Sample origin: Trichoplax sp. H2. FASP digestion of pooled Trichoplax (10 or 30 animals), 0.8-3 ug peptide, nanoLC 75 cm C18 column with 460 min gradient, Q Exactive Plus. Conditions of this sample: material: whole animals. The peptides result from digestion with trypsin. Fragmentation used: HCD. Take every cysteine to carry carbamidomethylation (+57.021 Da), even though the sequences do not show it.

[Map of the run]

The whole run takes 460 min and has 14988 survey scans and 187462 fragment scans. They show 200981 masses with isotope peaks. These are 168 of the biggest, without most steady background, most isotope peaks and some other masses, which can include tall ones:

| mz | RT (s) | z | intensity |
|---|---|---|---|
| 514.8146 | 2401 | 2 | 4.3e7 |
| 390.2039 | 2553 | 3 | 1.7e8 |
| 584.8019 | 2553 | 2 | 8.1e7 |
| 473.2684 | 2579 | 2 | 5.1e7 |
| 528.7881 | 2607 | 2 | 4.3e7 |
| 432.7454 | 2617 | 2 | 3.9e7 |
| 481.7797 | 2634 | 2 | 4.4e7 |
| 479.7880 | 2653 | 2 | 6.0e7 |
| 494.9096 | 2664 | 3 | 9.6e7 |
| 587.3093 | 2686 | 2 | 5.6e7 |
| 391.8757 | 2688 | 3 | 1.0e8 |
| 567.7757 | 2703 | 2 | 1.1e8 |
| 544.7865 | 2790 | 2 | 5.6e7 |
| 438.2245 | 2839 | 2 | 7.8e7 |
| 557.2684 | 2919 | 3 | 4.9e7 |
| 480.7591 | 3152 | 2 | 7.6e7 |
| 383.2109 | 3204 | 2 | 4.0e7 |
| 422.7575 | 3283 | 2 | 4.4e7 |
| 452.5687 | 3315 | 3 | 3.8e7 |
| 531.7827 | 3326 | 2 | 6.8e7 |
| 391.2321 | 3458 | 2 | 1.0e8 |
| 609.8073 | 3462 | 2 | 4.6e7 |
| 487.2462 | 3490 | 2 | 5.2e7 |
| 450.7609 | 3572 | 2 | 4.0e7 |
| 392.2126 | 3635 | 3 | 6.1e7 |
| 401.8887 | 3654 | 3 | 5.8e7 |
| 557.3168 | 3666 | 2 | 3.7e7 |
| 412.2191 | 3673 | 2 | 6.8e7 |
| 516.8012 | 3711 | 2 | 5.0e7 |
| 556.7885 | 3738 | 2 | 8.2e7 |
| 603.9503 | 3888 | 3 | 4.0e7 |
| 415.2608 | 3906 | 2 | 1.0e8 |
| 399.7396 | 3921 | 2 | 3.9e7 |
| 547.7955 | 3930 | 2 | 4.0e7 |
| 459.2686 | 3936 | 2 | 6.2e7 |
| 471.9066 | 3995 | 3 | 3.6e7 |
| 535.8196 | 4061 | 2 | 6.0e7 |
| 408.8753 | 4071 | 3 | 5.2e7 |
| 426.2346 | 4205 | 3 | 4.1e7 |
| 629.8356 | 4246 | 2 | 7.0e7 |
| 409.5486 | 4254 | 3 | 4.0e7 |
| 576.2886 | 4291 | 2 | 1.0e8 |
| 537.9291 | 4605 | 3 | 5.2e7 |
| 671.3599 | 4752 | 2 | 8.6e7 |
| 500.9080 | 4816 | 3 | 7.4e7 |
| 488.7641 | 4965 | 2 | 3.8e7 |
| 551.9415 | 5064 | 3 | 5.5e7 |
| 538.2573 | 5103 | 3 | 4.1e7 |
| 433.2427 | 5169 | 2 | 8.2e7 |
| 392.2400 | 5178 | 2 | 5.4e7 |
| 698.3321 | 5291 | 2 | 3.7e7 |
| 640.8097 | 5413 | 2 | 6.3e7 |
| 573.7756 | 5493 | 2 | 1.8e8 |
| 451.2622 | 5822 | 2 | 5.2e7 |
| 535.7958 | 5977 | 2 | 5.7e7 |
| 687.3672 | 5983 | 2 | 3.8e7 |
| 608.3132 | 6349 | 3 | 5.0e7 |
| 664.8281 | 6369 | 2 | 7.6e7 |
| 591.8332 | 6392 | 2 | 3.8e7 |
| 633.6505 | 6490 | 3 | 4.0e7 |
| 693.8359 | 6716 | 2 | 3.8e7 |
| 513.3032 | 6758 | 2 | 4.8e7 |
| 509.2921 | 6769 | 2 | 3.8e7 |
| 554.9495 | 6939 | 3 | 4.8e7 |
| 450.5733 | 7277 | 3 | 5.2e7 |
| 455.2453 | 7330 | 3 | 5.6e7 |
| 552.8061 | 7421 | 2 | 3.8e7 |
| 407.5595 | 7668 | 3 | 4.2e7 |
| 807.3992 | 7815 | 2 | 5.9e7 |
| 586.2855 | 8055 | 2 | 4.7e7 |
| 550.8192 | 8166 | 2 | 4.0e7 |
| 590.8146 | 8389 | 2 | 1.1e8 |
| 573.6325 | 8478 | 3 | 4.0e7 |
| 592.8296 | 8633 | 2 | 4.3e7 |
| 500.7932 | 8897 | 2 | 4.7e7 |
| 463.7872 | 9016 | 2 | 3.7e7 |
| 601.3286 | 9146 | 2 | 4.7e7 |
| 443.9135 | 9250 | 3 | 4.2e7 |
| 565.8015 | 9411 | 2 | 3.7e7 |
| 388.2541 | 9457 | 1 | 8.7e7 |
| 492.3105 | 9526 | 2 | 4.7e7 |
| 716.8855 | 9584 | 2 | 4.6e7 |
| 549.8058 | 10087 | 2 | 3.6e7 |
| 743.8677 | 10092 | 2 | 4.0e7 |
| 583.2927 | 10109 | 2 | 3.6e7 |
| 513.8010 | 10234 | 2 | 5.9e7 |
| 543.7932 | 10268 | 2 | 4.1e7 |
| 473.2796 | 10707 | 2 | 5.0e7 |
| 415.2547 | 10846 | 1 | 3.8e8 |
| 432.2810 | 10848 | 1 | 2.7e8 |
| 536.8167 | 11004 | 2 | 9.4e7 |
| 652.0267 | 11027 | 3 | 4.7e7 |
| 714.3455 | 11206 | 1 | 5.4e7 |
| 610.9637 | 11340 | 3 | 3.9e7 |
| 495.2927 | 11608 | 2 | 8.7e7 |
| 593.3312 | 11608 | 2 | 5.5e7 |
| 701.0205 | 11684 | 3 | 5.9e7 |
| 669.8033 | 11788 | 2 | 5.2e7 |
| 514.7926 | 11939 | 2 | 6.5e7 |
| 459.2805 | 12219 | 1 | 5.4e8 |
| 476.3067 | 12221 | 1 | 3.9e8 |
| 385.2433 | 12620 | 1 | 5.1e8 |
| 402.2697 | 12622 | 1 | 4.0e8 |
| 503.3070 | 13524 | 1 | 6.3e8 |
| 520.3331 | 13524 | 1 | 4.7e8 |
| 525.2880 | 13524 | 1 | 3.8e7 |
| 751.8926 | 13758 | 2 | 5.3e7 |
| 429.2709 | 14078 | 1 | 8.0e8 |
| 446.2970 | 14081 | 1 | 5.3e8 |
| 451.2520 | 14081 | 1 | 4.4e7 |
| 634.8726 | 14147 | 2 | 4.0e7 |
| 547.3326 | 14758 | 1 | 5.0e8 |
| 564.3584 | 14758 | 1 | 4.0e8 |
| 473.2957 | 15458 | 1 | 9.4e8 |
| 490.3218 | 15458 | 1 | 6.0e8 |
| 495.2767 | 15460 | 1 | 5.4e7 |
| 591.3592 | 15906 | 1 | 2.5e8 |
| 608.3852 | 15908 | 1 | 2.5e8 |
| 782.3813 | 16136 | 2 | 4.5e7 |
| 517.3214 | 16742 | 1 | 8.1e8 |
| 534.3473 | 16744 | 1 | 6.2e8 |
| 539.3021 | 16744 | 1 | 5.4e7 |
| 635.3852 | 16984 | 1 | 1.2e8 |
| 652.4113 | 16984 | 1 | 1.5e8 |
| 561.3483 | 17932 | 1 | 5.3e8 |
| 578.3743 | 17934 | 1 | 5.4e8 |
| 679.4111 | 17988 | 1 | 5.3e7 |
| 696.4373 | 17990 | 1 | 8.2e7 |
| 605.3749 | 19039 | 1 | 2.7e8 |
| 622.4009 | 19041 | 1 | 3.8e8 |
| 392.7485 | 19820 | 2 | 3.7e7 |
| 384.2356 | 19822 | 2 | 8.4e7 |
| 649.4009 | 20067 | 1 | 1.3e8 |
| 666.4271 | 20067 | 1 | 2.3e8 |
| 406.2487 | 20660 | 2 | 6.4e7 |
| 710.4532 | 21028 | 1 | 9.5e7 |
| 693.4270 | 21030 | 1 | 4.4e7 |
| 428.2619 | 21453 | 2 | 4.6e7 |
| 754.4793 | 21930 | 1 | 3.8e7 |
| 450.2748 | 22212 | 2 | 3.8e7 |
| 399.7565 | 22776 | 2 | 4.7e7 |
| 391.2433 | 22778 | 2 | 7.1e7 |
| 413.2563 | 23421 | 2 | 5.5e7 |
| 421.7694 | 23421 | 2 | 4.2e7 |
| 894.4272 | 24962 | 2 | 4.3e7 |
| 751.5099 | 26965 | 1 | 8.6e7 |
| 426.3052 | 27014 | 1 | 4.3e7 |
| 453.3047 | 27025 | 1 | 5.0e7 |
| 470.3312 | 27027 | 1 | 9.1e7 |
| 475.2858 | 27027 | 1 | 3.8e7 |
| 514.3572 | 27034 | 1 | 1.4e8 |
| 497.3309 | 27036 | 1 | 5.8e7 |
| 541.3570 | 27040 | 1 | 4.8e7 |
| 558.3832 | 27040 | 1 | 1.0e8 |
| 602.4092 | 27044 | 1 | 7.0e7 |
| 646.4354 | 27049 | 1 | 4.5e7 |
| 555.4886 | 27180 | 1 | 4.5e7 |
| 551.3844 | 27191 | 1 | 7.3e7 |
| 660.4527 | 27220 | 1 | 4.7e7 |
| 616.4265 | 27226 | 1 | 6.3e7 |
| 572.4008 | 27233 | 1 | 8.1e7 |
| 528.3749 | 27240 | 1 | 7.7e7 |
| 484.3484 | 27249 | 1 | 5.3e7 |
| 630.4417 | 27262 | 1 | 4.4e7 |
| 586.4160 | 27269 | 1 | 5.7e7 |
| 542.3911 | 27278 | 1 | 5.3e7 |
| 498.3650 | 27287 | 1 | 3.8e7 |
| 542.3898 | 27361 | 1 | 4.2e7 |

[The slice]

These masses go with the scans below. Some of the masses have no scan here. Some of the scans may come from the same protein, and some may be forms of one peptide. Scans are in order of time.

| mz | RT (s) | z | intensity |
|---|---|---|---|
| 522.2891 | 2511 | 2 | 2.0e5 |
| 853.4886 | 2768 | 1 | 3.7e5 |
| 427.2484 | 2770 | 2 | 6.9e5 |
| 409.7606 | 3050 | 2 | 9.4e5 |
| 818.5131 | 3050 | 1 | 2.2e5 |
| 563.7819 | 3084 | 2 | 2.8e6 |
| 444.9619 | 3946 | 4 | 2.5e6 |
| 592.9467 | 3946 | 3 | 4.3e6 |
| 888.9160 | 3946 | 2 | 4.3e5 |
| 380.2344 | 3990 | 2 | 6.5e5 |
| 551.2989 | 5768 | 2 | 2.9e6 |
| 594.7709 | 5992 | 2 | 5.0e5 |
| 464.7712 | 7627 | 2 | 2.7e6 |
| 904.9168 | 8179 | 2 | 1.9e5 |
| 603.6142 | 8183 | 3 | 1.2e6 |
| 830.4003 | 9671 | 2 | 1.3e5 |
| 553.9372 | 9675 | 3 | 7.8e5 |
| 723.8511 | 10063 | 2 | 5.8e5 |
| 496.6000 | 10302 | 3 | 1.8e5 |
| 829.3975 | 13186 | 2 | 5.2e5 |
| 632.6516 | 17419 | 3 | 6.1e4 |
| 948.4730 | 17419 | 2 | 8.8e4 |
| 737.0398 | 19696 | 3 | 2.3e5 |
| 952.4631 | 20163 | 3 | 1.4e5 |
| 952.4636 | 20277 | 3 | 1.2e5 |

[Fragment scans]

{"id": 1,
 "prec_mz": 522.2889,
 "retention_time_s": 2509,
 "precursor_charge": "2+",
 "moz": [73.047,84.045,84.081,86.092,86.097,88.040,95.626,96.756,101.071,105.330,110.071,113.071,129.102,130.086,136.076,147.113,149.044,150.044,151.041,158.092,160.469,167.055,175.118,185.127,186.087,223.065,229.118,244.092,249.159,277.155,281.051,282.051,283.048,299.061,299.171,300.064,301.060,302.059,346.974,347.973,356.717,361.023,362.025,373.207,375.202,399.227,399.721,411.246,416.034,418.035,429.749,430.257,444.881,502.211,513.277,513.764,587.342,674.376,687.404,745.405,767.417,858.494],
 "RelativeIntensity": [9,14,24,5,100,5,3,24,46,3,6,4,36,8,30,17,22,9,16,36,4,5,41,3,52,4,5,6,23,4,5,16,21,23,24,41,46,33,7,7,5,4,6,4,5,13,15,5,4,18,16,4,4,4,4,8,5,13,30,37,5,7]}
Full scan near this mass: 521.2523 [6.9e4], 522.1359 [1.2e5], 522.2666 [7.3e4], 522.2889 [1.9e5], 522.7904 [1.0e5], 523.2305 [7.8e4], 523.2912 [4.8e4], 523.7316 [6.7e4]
Peptide matches:
1. NAIASFHKR, probability 95%
Source protein: Aminotransferase class I/classII large domain-containing protein (TRIADDRAFT_60600, B3S8N3, Trichoplax adhaerens)
Fragment ions: {"175.118": "y1", "587.342": "y4", "674.376": "y5", "745.405": "y6", "373.207": "y6(2+)", "858.494": "y7", "429.749": "y7(2+)", "186.087": "b2", "299.171": "b3", "158.092": "a2", "513.277": "parent-H2O(2+)", "84.081": "imm(K-NH3)", "86.097": "imm(L/I)", "110.071": "imm(H)"}

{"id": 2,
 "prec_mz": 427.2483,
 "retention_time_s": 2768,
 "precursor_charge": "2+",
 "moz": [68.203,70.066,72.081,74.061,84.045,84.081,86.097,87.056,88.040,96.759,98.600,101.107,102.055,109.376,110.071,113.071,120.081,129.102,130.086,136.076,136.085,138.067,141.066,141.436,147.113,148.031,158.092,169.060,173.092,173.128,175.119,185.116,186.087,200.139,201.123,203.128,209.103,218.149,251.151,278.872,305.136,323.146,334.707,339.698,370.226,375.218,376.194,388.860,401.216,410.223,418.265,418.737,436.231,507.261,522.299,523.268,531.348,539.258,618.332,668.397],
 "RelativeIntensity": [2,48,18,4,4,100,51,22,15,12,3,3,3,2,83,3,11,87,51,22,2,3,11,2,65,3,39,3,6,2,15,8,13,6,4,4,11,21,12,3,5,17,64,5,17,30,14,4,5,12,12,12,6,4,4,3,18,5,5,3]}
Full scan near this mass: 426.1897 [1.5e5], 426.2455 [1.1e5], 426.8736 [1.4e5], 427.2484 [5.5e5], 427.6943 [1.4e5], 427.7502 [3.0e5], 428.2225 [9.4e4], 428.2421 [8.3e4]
Peptide matches:
1. NAHLSIAK, probability 99%
Source protein: Aminotransferase class I/classII large domain-containing protein (TRIADDRAFT_60600, B3S8N3, Trichoplax adhaerens)
Fragment ions: {"147.113": "y1", "218.149": "y2", "418.265": "y4", "531.348": "y5", "334.707": "y6(2+)", "370.226": "y7(2+)", "186.087": "b2", "323.146": "b3", "436.231": "b4", "129.102": "y1-H2O", "130.086": "y1-NH3", "200.139": "y2-H2O", "201.123": "y2-NH3", "169.060": "b2-NH3", "305.136": "b3-H2O", "618.332": "b6-H2O", "87.056": "a1", "158.092": "a2", "418.737": "parent-NH3(2+)", "209.103": "int AH", "251.151": "int HL", "84.081": "imm(K-NH3)", "86.097": "imm(L/I)", "101.107": "imm(K)", "110.071": "imm(H)"}

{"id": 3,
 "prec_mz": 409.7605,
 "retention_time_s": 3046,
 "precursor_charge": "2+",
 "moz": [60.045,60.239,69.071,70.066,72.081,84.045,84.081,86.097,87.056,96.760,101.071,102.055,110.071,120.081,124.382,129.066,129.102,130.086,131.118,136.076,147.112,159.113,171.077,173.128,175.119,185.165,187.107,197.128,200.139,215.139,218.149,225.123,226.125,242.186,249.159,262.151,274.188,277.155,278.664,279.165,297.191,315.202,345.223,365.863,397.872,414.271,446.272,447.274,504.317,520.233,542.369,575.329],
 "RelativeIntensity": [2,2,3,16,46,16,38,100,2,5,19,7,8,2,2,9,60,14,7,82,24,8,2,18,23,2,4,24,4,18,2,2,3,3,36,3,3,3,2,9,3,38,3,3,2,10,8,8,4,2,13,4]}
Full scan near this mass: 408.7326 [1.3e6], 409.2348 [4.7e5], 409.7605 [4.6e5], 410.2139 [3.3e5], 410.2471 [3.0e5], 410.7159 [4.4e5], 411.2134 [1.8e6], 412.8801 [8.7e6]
Peptide matches:
1. YLKVPAK, probability 99%
Source protein: GST N-terminal domain-containing protein (TRIADDRAFT_28706, B3S446, Trichoplax adhaerens)
Fragment ions: {"147.112": "y1", "218.149": "y2", "315.202": "y3", "414.271": "y4", "542.369": "y5", "277.155": "b2", "504.317": "b4", "129.102": "y1-H2O", "130.086": "y1-NH3", "200.139": "y2-H2O", "297.191": "y3-H2O", "249.159": "a2", "197.128": "int VP", "242.186": "int LK", "70.066": "imm(P)", "72.081": "imm(V)", "84.081": "imm(K-NH3)", "86.097": "imm(L/I)", "136.076": "imm(Y)"}

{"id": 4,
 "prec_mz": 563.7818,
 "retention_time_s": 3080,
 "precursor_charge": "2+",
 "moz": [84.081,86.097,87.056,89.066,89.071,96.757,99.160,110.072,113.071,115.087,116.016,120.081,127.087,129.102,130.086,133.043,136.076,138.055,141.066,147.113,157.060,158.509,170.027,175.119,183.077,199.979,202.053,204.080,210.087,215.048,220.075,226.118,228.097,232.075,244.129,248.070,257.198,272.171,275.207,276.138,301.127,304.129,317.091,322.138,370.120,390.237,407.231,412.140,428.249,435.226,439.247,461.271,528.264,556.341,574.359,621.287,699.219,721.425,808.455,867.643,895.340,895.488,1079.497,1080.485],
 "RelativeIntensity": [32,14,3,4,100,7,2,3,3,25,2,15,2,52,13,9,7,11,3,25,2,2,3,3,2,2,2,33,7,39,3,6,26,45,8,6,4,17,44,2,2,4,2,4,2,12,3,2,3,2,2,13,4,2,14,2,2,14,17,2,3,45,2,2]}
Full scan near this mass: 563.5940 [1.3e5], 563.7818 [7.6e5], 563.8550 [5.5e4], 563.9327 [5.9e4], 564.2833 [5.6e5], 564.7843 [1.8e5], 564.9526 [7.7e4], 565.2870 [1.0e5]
Peptide matches:
1. ACSSFLADKK, probability 99%
Source protein: GST N-terminal domain-containing protein (TRIADDRAFT_28706, B3S446, Trichoplax adhaerens)
Fragment ions: {"147.113": "y1", "275.207": "y2", "390.237": "y3", "461.271": "y4", "574.359": "y5", "721.425": "y6", "808.455": "y7", "895.488": "y8", "528.264": "y9(2+)", "232.075": "b2", "129.102": "y1-H2O", "130.086": "y1-NH3", "257.198": "y2-H2O", "556.341": "y5-H2O", "439.247": "y8-H2O(2+)", "204.080": "a2", "220.075": "int CS-CO", "244.129": "int DK", "248.070": "int CS", "304.129": "int SSF-H2O", "322.138": "int SSF", "428.249": "int LADK", "435.226": "int SSFL", "84.081": "imm(K-NH3)", "86.097": "imm(L/I)", "120.081": "imm(F)", "133.043": "imm(C(cam))"}

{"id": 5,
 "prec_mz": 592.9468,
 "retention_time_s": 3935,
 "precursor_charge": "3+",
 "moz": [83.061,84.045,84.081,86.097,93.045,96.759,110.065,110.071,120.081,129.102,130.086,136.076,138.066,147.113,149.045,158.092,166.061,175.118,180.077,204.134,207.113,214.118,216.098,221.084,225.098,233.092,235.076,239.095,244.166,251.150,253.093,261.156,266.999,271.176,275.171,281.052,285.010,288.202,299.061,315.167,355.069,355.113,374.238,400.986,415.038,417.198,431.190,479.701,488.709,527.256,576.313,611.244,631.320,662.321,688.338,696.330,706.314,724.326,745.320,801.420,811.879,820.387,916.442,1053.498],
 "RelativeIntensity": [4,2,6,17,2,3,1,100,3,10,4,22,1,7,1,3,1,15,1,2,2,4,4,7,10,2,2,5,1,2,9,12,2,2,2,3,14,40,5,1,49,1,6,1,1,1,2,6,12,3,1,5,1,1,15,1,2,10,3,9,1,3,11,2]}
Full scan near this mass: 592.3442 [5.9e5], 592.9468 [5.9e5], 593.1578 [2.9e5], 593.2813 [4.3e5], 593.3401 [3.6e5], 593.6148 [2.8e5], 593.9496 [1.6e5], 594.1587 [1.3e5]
Peptide matches:
1. HSQEEIHDIGNNDLR, probability 99%
Source protein: GST N-terminal domain-containing protein (TRIADDRAFT_28706, B3S446, Trichoplax adhaerens)
Fragment ions: {"175.118": "y1", "288.202": "y2", "631.320": "y5", "688.338": "y6", "801.420": "y7", "916.442": "y8", "1053.498": "y9", "527.256": "y9(2+)", "820.387": "y14(2+)", "225.098": "b2", "611.244": "b5", "724.326": "b6", "431.190": "b7(2+)", "488.709": "b8(2+)", "745.320": "b13(2+)", "158.092": "y1-NH3", "271.176": "y2-NH3", "811.879": "y14-NH3(2+)", "233.092": "b4-NH3(2+)", "706.314": "b6-H2O", "479.701": "b8-H2O(2+)", "696.330": "a6", "216.098": "int SQ", "251.150": "int IH", "253.093": "int HD", "84.045": "imm(E-H2O)", "86.097": "imm(L/I)", "110.071": "imm(H)"}

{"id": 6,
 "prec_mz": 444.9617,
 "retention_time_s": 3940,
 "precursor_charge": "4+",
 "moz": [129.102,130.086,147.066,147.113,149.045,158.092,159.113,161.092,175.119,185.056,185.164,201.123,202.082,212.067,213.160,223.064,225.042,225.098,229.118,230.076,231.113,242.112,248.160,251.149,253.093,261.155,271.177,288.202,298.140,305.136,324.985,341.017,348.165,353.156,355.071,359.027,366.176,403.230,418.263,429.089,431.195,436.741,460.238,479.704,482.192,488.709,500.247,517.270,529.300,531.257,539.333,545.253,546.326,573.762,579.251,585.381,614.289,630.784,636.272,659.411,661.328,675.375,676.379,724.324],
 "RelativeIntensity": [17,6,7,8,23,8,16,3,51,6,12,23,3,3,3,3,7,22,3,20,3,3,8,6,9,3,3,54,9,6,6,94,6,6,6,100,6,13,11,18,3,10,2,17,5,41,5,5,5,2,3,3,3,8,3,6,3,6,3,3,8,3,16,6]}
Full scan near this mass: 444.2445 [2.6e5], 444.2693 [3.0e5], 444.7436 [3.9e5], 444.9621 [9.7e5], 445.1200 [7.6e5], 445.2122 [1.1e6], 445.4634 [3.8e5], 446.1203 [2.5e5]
Same neutral mass as scan 5, at another charge and at about the same time. The peaks in common include that scan's b2, b6, b7(2+), b8(2+), y1 and y2.
Peptide matches:
1. HSQEEIHDIGNNDLR, probability 99%
Source protein: GST N-terminal domain-containing protein (TRIADDRAFT_28706, B3S446, Trichoplax adhaerens)
Fragment ions: {"175.119": "y1", "288.202": "y2", "403.230": "y3", "517.270": "y4", "225.098": "b2", "353.156": "b3", "724.324": "b6", "431.195": "b7(2+)", "488.709": "b8(2+)", "545.253": "b9(2+)", "573.762": "b10(2+)", "630.784": "b11(2+)", "158.092": "y1-NH3", "271.177": "y2-NH3", "500.247": "y4-NH3", "614.289": "y5-NH3", "479.704": "b8-H2O(2+)", "366.176": "int IHD"}

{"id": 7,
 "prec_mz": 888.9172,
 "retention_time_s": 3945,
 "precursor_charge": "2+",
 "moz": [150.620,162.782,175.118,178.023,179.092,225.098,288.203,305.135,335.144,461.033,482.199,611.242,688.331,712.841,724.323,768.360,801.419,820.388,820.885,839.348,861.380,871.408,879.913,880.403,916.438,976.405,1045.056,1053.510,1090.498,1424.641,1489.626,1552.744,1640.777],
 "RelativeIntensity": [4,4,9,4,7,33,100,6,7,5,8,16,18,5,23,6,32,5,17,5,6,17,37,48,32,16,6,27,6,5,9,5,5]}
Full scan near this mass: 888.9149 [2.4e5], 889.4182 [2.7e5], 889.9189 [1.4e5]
The same neutral mass as scan 5, in a different charge state and at about the same time. Recurring here: scan 5's b6, y1, y2, y6, y7, y8, y9 and y14(2+).
Peptide matches:
1. HSQEEIHDIGNNDLR, probability 99%
Source protein: GST N-terminal domain-containing protein (TRIADDRAFT_28706, B3S446, Trichoplax adhaerens)
Fragment ions: {"175.118": "y1", "288.203": "y2", "688.331": "y6", "801.419": "y7", "916.438": "y8", "1053.510": "y9", "712.841": "y12(2+)", "1552.744": "y13", "820.388": "y14(2+)", "225.098": "b2", "482.199": "b4", "611.242": "b5", "724.323": "b6", "861.380": "b7", "976.405": "b8", "1489.626": "b13", "768.360": "y13-NH3(2+)", "335.144": "b3-H2O", "879.913": "parent-H2O(2+)", "880.403": "parent-NH3(2+)"}

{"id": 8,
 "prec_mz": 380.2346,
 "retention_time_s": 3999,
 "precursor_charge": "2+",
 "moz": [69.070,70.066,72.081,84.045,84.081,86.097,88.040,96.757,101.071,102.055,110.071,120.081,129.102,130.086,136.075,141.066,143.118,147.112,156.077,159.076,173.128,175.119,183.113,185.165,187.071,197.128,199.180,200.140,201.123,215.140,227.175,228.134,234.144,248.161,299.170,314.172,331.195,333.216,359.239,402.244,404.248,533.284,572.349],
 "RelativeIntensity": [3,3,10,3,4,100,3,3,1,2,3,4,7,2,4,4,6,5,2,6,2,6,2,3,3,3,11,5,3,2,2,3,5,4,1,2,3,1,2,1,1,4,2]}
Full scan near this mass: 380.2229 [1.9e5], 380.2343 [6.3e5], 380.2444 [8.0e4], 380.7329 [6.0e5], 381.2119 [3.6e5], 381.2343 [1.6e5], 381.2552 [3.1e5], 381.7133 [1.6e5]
Peptide matches:
1. ILEAVSK, probability 98%
Source protein: Aminotransferase class I/classII large domain-containing protein (TRIADDRAFT_60600, B3S8N3, Trichoplax adhaerens)
Fragment ions: {"147.112": "y1", "234.144": "y2", "333.216": "y3", "404.248": "y4", "533.284": "y5", "227.175": "b2", "129.102": "y1-H2O", "130.086": "y1-NH3", "199.180": "a2", "314.172": "int LEA", "72.081": "imm(V)", "84.045": "imm(E-H2O)", "84.081": "imm(K-NH3)", "86.097": "imm(L/I)", "102.055": "imm(E)"}

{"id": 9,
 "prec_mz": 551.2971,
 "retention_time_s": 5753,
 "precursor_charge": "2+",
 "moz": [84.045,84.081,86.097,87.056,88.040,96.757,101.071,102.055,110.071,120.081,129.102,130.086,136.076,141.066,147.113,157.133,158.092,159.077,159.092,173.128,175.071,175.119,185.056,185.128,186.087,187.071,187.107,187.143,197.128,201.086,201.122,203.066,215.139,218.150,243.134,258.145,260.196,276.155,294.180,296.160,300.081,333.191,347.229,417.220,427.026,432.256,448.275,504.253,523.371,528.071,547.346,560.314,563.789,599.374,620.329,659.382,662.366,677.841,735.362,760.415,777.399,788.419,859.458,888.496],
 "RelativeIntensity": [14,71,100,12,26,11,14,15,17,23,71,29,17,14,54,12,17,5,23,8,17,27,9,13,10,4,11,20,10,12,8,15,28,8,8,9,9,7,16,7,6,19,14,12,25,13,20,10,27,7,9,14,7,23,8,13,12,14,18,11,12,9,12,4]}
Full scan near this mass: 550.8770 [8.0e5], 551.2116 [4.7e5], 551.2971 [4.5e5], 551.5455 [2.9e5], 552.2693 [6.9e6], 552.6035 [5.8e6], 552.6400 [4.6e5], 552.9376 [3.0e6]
Peptide matches:
1. ELAEVQSAVR, probability 99%
Source protein: Aminotransferase class I/classII large domain-containing protein (TRIADDRAFT_60600, B3S8N3, Trichoplax adhaerens)
Fragment ions: {"175.119": "y1", "432.256": "y4", "560.314": "y5", "659.382": "y6", "788.419": "y7", "859.458": "y8", "243.134": "b2", "158.092": "y1-NH3", "296.160": "b3-H2O", "102.055": "a1", "215.139": "a2", "258.145": "int SAV", "84.045": "imm(E-H2O)", "86.097": "imm(L/I)", "101.071": "imm(Q)"}

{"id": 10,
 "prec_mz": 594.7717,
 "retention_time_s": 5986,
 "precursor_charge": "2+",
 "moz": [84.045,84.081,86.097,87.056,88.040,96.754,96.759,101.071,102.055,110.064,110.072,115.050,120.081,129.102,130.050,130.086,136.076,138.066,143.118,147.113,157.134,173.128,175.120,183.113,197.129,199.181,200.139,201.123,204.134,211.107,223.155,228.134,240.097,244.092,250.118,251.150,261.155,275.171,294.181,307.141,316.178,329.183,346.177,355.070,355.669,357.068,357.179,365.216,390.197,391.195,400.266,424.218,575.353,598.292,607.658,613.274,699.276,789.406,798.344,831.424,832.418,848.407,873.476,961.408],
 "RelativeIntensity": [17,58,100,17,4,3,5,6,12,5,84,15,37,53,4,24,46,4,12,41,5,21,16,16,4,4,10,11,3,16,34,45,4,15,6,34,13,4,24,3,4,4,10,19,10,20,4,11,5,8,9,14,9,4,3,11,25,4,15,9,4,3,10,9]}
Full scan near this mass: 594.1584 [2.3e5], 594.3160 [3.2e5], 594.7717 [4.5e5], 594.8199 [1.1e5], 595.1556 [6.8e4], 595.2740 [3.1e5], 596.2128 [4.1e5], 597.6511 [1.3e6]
Peptide matches:
1. LNYVCDYGGK, probability 99%
Source protein: GST N-terminal domain-containing protein (TRIADDRAFT_28706, B3S446, Trichoplax adhaerens)
Fragment ions: {"147.113": "y1", "204.134": "y2", "261.155": "y3", "424.218": "y4", "699.276": "y6", "798.344": "y7", "961.408": "y8", "228.134": "b2", "391.195": "b3", "129.102": "y1-H2O", "130.086": "y1-NH3", "211.107": "b2-NH3", "200.139": "a2", "84.081": "imm(K-NH3)", "86.097": "imm(L/I)", "87.056": "imm(N)", "88.040": "imm(D)", "136.076": "imm(Y)"}

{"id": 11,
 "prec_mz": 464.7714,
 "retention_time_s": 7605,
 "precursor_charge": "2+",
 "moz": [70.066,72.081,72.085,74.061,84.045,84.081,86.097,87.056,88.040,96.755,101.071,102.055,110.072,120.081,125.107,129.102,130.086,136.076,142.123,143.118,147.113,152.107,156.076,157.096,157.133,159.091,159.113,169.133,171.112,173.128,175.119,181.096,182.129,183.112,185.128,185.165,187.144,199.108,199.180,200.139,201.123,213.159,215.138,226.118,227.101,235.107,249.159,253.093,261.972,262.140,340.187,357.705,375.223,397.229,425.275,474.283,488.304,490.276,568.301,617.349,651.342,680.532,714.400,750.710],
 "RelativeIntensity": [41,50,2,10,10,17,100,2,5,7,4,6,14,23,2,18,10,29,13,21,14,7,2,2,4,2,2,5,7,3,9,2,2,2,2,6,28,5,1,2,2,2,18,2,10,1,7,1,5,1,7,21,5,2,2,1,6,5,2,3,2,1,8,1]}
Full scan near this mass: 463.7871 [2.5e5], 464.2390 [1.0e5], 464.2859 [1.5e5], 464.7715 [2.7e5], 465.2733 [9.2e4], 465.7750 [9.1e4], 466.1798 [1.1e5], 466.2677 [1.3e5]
Peptide matches:
1. LTPEILDK, probability 99%
Source protein: Aminotransferase class I/classII large domain-containing protein (TRIADDRAFT_60600, B3S8N3, Trichoplax adhaerens)
Fragment ions: {"147.113": "y1", "262.140": "y2", "375.223": "y3", "488.304": "y4", "617.349": "y5", "714.400": "y6", "357.705": "y6(2+)", "215.138": "b2", "129.102": "y1-H2O", "130.086": "y1-NH3", "187.144": "a2", "171.112": "int TP-CO", "181.096": "int TP-H2O", "199.108": "int TP", "227.101": "int PE", "340.187": "int PEI", "568.301": "int PEILD", "70.066": "imm(P)", "74.061": "imm(T)", "84.045": "imm(E-H2O)", "84.081": "imm(K-NH3)", "86.097": "imm(L/I)", "88.040": "imm(D)", "102.055": "imm(E)"}

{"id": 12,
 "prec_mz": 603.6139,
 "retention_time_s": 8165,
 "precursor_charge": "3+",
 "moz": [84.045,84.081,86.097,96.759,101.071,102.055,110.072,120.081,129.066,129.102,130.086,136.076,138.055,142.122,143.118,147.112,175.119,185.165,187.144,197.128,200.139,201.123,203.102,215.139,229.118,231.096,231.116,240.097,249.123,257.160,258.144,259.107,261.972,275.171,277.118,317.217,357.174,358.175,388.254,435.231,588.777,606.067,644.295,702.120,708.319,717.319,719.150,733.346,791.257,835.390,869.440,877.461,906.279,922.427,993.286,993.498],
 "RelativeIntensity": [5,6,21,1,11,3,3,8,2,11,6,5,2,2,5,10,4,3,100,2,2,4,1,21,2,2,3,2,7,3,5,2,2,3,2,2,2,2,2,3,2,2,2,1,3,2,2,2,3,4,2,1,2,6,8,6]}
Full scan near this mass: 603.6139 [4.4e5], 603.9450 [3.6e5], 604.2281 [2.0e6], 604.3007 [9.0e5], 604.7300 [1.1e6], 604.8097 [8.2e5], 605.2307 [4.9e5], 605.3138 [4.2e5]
Peptide matches:
1. EFVEQFCSHQAEGIK, probability 90%
Source protein: Aminotransferase class I/classII large domain-containing protein (TRIADDRAFT_60600, B3S8N3, Trichoplax adhaerens)
Fragment ions: {"147.112": "y1", "317.217": "y3", "869.440": "y8", "435.231": "y8(2+)", "588.777": "y10(2+)", "717.319": "y12(2+)", "277.118": "b2", "129.102": "y1-H2O", "130.086": "y1-NH3", "644.295": "y11-NH3(2+)", "708.319": "y12-H2O(2+)", "259.107": "b2-H2O", "358.175": "b3-H2O", "102.055": "a1", "249.123": "a2", "357.174": "int VEQ", "84.045": "imm(E-H2O)", "84.081": "imm(K-NH3)", "86.097": "imm(L/I)", "101.071": "imm(Q)", "110.072": "imm(H)", "120.081": "imm(F)"}

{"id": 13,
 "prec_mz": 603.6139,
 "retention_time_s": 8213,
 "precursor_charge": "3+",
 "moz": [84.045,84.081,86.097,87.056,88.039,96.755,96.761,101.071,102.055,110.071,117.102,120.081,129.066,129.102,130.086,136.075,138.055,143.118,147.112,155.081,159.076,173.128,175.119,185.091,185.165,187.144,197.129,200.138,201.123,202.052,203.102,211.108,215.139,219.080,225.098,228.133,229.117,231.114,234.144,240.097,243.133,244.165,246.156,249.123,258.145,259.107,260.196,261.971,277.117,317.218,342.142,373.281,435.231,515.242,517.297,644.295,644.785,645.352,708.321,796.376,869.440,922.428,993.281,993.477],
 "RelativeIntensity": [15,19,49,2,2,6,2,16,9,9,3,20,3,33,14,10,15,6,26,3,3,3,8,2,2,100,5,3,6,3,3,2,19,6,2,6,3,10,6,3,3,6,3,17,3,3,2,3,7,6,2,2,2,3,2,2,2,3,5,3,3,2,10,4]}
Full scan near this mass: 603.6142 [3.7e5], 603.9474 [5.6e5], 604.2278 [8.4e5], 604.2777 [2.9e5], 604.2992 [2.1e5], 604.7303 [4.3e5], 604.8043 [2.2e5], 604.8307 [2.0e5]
The same precursor as scan 12. Shared peaks include scan 12's b2, y1, y3, y8 and y8(2+).
Peptide matches:
1. EFVEQFCSHQAEGIK, probability 99%
Source protein: Aminotransferase class I/classII large domain-containing protein (TRIADDRAFT_60600, B3S8N3, Trichoplax adhaerens)
Fragment ions: {"147.112": "y1", "260.196": "y2", "317.218": "y3", "517.297": "y5", "645.352": "y6", "869.440": "y8", "435.231": "y8(2+)", "515.242": "y9(2+)", "277.117": "b2", "129.102": "y1-H2O", "130.086": "y1-NH3", "644.295": "y11-NH3(2+)", "708.321": "y12-H2O(2+)", "259.107": "b2-H2O", "102.055": "a1", "249.123": "a2", "84.045": "imm(E-H2O)", "84.081": "imm(K-NH3)", "86.097": "imm(L/I)", "101.071": "imm(Q)", "110.071": "imm(H)", "120.081": "imm(F)"}

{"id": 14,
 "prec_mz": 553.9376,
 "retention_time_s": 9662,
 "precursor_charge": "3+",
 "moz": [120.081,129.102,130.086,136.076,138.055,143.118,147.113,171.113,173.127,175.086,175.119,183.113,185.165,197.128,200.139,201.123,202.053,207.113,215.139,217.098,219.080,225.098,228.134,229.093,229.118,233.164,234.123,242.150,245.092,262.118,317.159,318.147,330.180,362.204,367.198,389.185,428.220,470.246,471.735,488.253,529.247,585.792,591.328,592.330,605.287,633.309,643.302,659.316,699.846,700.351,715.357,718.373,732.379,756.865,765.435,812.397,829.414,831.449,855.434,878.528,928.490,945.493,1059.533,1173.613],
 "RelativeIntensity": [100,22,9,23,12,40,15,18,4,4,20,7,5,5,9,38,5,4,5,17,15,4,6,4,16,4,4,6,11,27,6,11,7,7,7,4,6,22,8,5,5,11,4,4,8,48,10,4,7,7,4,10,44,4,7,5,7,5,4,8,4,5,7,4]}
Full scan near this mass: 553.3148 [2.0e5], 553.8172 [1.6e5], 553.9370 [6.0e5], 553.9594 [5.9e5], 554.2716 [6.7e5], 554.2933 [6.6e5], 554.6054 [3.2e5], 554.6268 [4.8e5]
Peptide matches:
1. FNIDLDSHLNESQK, probability 99%
Source protein: GST N-terminal domain-containing protein (TRIADDRAFT_28706, B3S446, Trichoplax adhaerens)
Fragment ions: {"147.113": "y1", "362.204": "y3", "605.287": "y5", "718.373": "y6", "855.434": "y7", "428.220": "y7(2+)", "471.735": "y8(2+)", "529.247": "y9(2+)", "585.792": "y10(2+)", "643.302": "y11(2+)", "699.846": "y12(2+)", "756.865": "y13(2+)", "262.118": "b2", "129.102": "y1-H2O", "130.086": "y1-NH3", "245.092": "b2-NH3", "234.123": "a2", "120.081": "imm(F)", "700.351": "y12(2+) isotope"}
Likely co-fragmented peptide: AVAM(ox)VLNNVVYGTHR, charge 3, m/z 553.96; its peaks: b2 171.113, y1 175.119, b3 242.150, b4 389.185, y4 470.246, b5 488.253, y5 633.309, y6 732.379, y7 831.449, b9 928.490, y8 945.493, y9 1059.533

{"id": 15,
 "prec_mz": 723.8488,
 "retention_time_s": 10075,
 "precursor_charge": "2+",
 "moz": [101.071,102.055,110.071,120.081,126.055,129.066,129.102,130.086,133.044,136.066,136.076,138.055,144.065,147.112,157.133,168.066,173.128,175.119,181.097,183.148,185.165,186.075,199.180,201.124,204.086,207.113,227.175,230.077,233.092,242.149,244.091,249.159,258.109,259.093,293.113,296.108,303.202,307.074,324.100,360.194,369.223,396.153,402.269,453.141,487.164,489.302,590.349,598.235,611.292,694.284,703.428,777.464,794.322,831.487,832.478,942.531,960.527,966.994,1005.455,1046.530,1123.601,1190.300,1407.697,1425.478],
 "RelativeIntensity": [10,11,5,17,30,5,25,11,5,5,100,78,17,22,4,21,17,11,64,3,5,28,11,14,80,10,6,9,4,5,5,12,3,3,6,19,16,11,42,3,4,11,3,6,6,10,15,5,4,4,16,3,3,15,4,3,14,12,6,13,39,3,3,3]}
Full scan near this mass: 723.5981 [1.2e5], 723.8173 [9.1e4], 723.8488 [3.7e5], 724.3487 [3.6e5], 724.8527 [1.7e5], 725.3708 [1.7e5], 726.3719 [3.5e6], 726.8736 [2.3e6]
Peptide matches:
1. YCYEQLTSVGVK, probability 99%
Source protein: Aminotransferase class I/classII large domain-containing protein (TRIADDRAFT_60600, B3S8N3, Trichoplax adhaerens)
Fragment ions: {"147.112": "y1", "303.202": "y3", "402.269": "y4", "489.302": "y5", "590.349": "y6", "703.428": "y7", "831.487": "y8", "960.527": "y9", "1123.601": "y10", "324.100": "b2", "487.164": "b3", "129.102": "y1-H2O", "130.086": "y1-NH3", "942.531": "y9-H2O", "296.108": "a2", "453.141": "int CYE", "101.071": "imm(Q)", "102.055": "imm(E)", "133.044": "imm(C(cam))", "136.076": "imm(Y)"}

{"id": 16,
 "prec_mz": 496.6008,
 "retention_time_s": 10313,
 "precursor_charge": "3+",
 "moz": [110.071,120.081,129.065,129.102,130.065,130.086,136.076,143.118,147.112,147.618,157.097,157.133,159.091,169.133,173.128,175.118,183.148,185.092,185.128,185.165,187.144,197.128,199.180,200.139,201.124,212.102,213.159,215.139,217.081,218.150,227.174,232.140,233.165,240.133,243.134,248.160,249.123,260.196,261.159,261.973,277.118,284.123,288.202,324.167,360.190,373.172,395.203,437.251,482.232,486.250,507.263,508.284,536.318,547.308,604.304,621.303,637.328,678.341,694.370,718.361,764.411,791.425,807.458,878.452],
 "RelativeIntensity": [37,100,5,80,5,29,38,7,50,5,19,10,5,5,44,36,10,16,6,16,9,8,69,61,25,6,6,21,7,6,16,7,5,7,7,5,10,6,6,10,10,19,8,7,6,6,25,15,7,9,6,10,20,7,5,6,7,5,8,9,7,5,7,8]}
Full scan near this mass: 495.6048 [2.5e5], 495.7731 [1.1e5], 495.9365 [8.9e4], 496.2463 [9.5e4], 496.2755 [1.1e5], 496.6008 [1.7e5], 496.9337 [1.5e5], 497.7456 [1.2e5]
Peptide matches:
1. HSVIVLSDEIYGR, probability 99%
Source protein: Aminotransferase class I/classII large domain-containing protein (TRIADDRAFT_60600, B3S8N3, Trichoplax adhaerens)
Fragment ions: {"175.118": "y1", "232.140": "y2", "395.203": "y3", "508.284": "y4", "637.328": "y5", "324.167": "b3", "437.251": "b4", "536.318": "b5", "110.071": "imm(H)", "136.076": "imm(Y)"}

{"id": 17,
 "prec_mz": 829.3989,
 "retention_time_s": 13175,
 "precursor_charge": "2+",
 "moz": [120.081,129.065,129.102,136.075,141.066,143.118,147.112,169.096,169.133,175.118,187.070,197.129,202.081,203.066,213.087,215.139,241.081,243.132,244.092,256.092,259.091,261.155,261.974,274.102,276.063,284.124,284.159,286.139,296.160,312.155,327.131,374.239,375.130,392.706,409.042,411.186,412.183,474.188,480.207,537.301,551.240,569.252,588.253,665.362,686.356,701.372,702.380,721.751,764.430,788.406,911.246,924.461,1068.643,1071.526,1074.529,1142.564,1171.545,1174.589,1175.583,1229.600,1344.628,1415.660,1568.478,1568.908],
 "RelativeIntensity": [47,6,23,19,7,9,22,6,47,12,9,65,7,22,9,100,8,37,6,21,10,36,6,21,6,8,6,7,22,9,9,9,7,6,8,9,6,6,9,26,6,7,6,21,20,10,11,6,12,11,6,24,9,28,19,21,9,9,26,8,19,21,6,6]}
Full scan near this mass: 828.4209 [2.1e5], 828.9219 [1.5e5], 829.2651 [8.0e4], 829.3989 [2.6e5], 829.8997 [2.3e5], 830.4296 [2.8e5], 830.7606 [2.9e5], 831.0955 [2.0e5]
Peptide matches:
1. EIADSAFCVQYLNK, probability 99%
Source protein: GST N-terminal domain-containing protein (TRIADDRAFT_28706, B3S446, Trichoplax adhaerens)
Fragment ions: {"147.112": "y1", "261.155": "y2", "374.239": "y3", "537.301": "y4", "665.362": "y5", "764.430": "y6", "924.461": "y7", "1071.526": "y8", "1142.564": "y9", "1229.600": "y10", "1344.628": "y11", "1415.660": "y12", "243.132": "b2", "129.102": "y1-H2O", "296.160": "b3-H2O", "411.186": "b4-H2O", "569.252": "b6-H2O", "215.139": "a2", "187.070": "int AD", "203.066": "int DS", "256.092": "int ADS-H2O", "274.102": "int ADS", "120.081": "imm(F)", "136.075": "imm(Y)"}

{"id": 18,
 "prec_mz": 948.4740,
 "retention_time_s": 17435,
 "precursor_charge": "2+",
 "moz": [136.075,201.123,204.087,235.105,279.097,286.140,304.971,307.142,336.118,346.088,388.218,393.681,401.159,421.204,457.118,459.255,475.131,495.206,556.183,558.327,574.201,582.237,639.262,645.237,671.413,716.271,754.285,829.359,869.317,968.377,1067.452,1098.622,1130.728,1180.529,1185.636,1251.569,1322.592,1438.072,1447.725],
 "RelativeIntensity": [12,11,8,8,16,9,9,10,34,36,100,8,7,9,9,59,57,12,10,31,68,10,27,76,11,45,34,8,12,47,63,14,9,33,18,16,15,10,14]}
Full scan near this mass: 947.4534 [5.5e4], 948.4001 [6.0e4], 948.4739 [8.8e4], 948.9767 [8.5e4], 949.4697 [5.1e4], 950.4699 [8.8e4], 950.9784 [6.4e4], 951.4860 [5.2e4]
Peptide matches:
1. YDGLDFSADQIIVAPGSK, probability 99%
Source protein: Aminotransferase class I/classII large domain-containing protein (TRIADDRAFT_60600, B3S8N3, Trichoplax adhaerens)
Fragment ions: {"388.218": "y4", "459.255": "y5", "558.327": "y6", "671.413": "y7", "1098.622": "y11", "1185.636": "y12", "1447.725": "y14", "279.097": "b2", "336.118": "b3", "286.140": "int DGL", "136.075": "imm(Y)"}

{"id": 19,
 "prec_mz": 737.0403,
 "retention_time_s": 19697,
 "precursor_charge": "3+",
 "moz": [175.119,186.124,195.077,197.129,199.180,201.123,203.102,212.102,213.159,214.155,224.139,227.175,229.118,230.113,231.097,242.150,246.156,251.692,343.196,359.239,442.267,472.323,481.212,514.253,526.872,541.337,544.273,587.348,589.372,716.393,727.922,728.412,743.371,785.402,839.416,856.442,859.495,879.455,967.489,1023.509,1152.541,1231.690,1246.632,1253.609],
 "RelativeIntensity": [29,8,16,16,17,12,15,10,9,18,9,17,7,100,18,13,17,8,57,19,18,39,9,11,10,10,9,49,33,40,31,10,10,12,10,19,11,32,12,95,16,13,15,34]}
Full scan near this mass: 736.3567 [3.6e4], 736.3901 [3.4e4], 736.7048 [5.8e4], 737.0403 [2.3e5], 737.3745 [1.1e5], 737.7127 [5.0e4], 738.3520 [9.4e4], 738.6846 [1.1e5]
Peptide matches: unknown

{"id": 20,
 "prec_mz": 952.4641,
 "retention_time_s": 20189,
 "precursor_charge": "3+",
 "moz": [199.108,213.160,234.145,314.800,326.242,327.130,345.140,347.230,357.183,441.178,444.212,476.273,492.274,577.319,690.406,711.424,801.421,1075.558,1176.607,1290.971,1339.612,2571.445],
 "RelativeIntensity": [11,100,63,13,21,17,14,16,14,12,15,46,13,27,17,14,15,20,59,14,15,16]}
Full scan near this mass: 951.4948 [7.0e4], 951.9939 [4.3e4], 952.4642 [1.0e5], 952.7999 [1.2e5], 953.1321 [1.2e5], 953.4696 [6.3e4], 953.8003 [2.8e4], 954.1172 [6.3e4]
Peptide matches:
1. VLIFCNPDNPTGTSYTEQQLTELSK, probability 90%
Source protein: Aminotransferase class I/classII large domain-containing protein (TRIADDRAFT_60600, B3S8N3, Trichoplax adhaerens)
Fragment ions: {"234.145": "y2", "347.230": "y3", "476.273": "y4", "577.319": "y5", "690.406": "y6", "1075.558": "y9", "1176.607": "y10", "213.160": "b2", "326.242": "b3", "801.421": "y7-NH3", "199.108": "int PT", "327.130": "int NPD", "444.212": "int PTGTS"}

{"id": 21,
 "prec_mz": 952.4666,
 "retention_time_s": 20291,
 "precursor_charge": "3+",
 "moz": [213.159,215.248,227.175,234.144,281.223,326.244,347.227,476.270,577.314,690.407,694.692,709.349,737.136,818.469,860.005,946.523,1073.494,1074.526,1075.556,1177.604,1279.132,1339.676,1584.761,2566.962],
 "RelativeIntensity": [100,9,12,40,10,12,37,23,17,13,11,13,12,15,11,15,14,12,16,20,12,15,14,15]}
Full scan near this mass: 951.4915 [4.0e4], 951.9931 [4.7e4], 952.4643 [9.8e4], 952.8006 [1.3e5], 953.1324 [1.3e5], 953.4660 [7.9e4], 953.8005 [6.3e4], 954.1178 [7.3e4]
The same precursor as scan 20, but 2 min later. Recurring here: scan 20's b2, b3, y2, y3, y4, y5, y6 and y9.
Peptide matches:
1. VLIFCNPDNPTGTSYTEQQLTELSK, probability 99%
Source protein: Aminotransferase class I/classII large domain-containing protein (TRIADDRAFT_60600, B3S8N3, Trichoplax adhaerens)
Fragment ions: {"234.144": "y2", "347.227": "y3", "476.270": "y4", "577.314": "y5", "690.407": "y6", "818.469": "y7", "946.523": "y8", "1075.556": "y9", "1339.676": "y11", "1584.761": "y14", "213.159": "b2", "326.244": "b3", "1073.494": "b9", "227.175": "int LI"}

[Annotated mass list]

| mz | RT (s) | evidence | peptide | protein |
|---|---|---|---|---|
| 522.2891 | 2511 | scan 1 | NAIASFHKR | Aminotransferase class I/classII large domain-containing protein (B3S8N3) |
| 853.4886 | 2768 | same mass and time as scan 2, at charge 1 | NAHLSIAK | Aminotransferase class I/classII large domain-containing protein (B3S8N3) |
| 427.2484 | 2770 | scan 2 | NAHLSIAK | Aminotransferase class I/classII large domain-containing protein (B3S8N3) |
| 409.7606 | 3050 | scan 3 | YLKVPAK | GST N-terminal domain-containing protein (B3S446) |
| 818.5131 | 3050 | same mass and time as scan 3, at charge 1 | YLKVPAK | GST N-terminal domain-containing protein (B3S446) |
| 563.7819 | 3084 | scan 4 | ACSSFLADKK | GST N-terminal domain-containing protein (B3S446) |
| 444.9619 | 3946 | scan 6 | HSQEEIHDIGNNDLR | GST N-terminal domain-containing protein (B3S446) |
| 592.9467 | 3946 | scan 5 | HSQEEIHDIGNNDLR | GST N-terminal domain-containing protein (B3S446) |
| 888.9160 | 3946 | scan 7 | HSQEEIHDIGNNDLR | GST N-terminal domain-containing protein (B3S446) |
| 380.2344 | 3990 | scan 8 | ILEAVSK | Aminotransferase class I/classII large domain-containing protein (B3S8N3) |
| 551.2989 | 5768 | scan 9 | ELAEVQSAVR | Aminotransferase class I/classII large domain-containing protein (B3S8N3) |
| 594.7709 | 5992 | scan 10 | LNYVCDYGGK | GST N-terminal domain-containing protein (B3S446) |
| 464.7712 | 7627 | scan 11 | LTPEILDK | Aminotransferase class I/classII large domain-containing protein (B3S8N3) |
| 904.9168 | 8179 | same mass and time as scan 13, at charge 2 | EFVEQFCSHQAEGIK | Aminotransferase class I/classII large domain-containing protein (B3S8N3) |
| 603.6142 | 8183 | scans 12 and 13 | EFVEQFCSHQAEGIK | Aminotransferase class I/classII large domain-containing protein (B3S8N3) |
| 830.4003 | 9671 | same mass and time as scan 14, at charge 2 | FNIDLDSHLNESQK | GST N-terminal domain-containing protein (B3S446) |
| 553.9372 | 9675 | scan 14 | FNIDLDSHLNESQK | GST N-terminal domain-containing protein (B3S446) |
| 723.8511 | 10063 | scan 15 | YCYEQLTSVGVK | Aminotransferase class I/classII large domain-containing protein (B3S8N3) |
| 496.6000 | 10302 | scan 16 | HSVIVLSDEIYGR | Aminotransferase class I/classII large domain-containing protein (B3S8N3) |
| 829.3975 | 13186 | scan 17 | EIADSAFCVQYLNK | GST N-terminal domain-containing protein (B3S446) |
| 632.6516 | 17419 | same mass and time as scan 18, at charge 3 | YDGLDFSADQIIVAPGSK | Aminotransferase class I/classII large domain-containing protein (B3S8N3) |
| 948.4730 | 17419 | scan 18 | YDGLDFSADQIIVAPGSK | Aminotransferase class I/classII large domain-containing protein (B3S8N3) |
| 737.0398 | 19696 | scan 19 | unknown | - |
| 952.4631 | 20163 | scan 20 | VLIFCNPDNPTGTSYTEQQLTELSK | Aminotransferase class I/classII large domain-containing protein (B3S8N3) |
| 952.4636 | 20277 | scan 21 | VLIFCNPDNPTGTSYTEQQLTELSK | Aminotransferase class I/classII large domain-containing protein (B3S8N3) |

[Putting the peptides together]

- Scans 1, 2, 8, 9, 11, 12, 13, 15, 16, 18, 20 and 21: 10 peptides of Aminotransferase class I/classII large domain-containing protein (TRIADDRAFT_60600, B3S8N3, Trichoplax adhaerens). These scans cover residues 45-71, 119-126, 138-162, 167-179, 184-191, 222-231, 269-287 and 375-389 of its 391 residues.
- Scans 3, 4, 5, 6, 7, 10, 14 and 17: 6 peptides of GST N-terminal domain-containing protein (TRIADDRAFT_28706, B3S446, Trichoplax adhaerens). These scans cover residues 43-52, 68-81, 83-96, 136-142 and 161-185 of its 252 residues.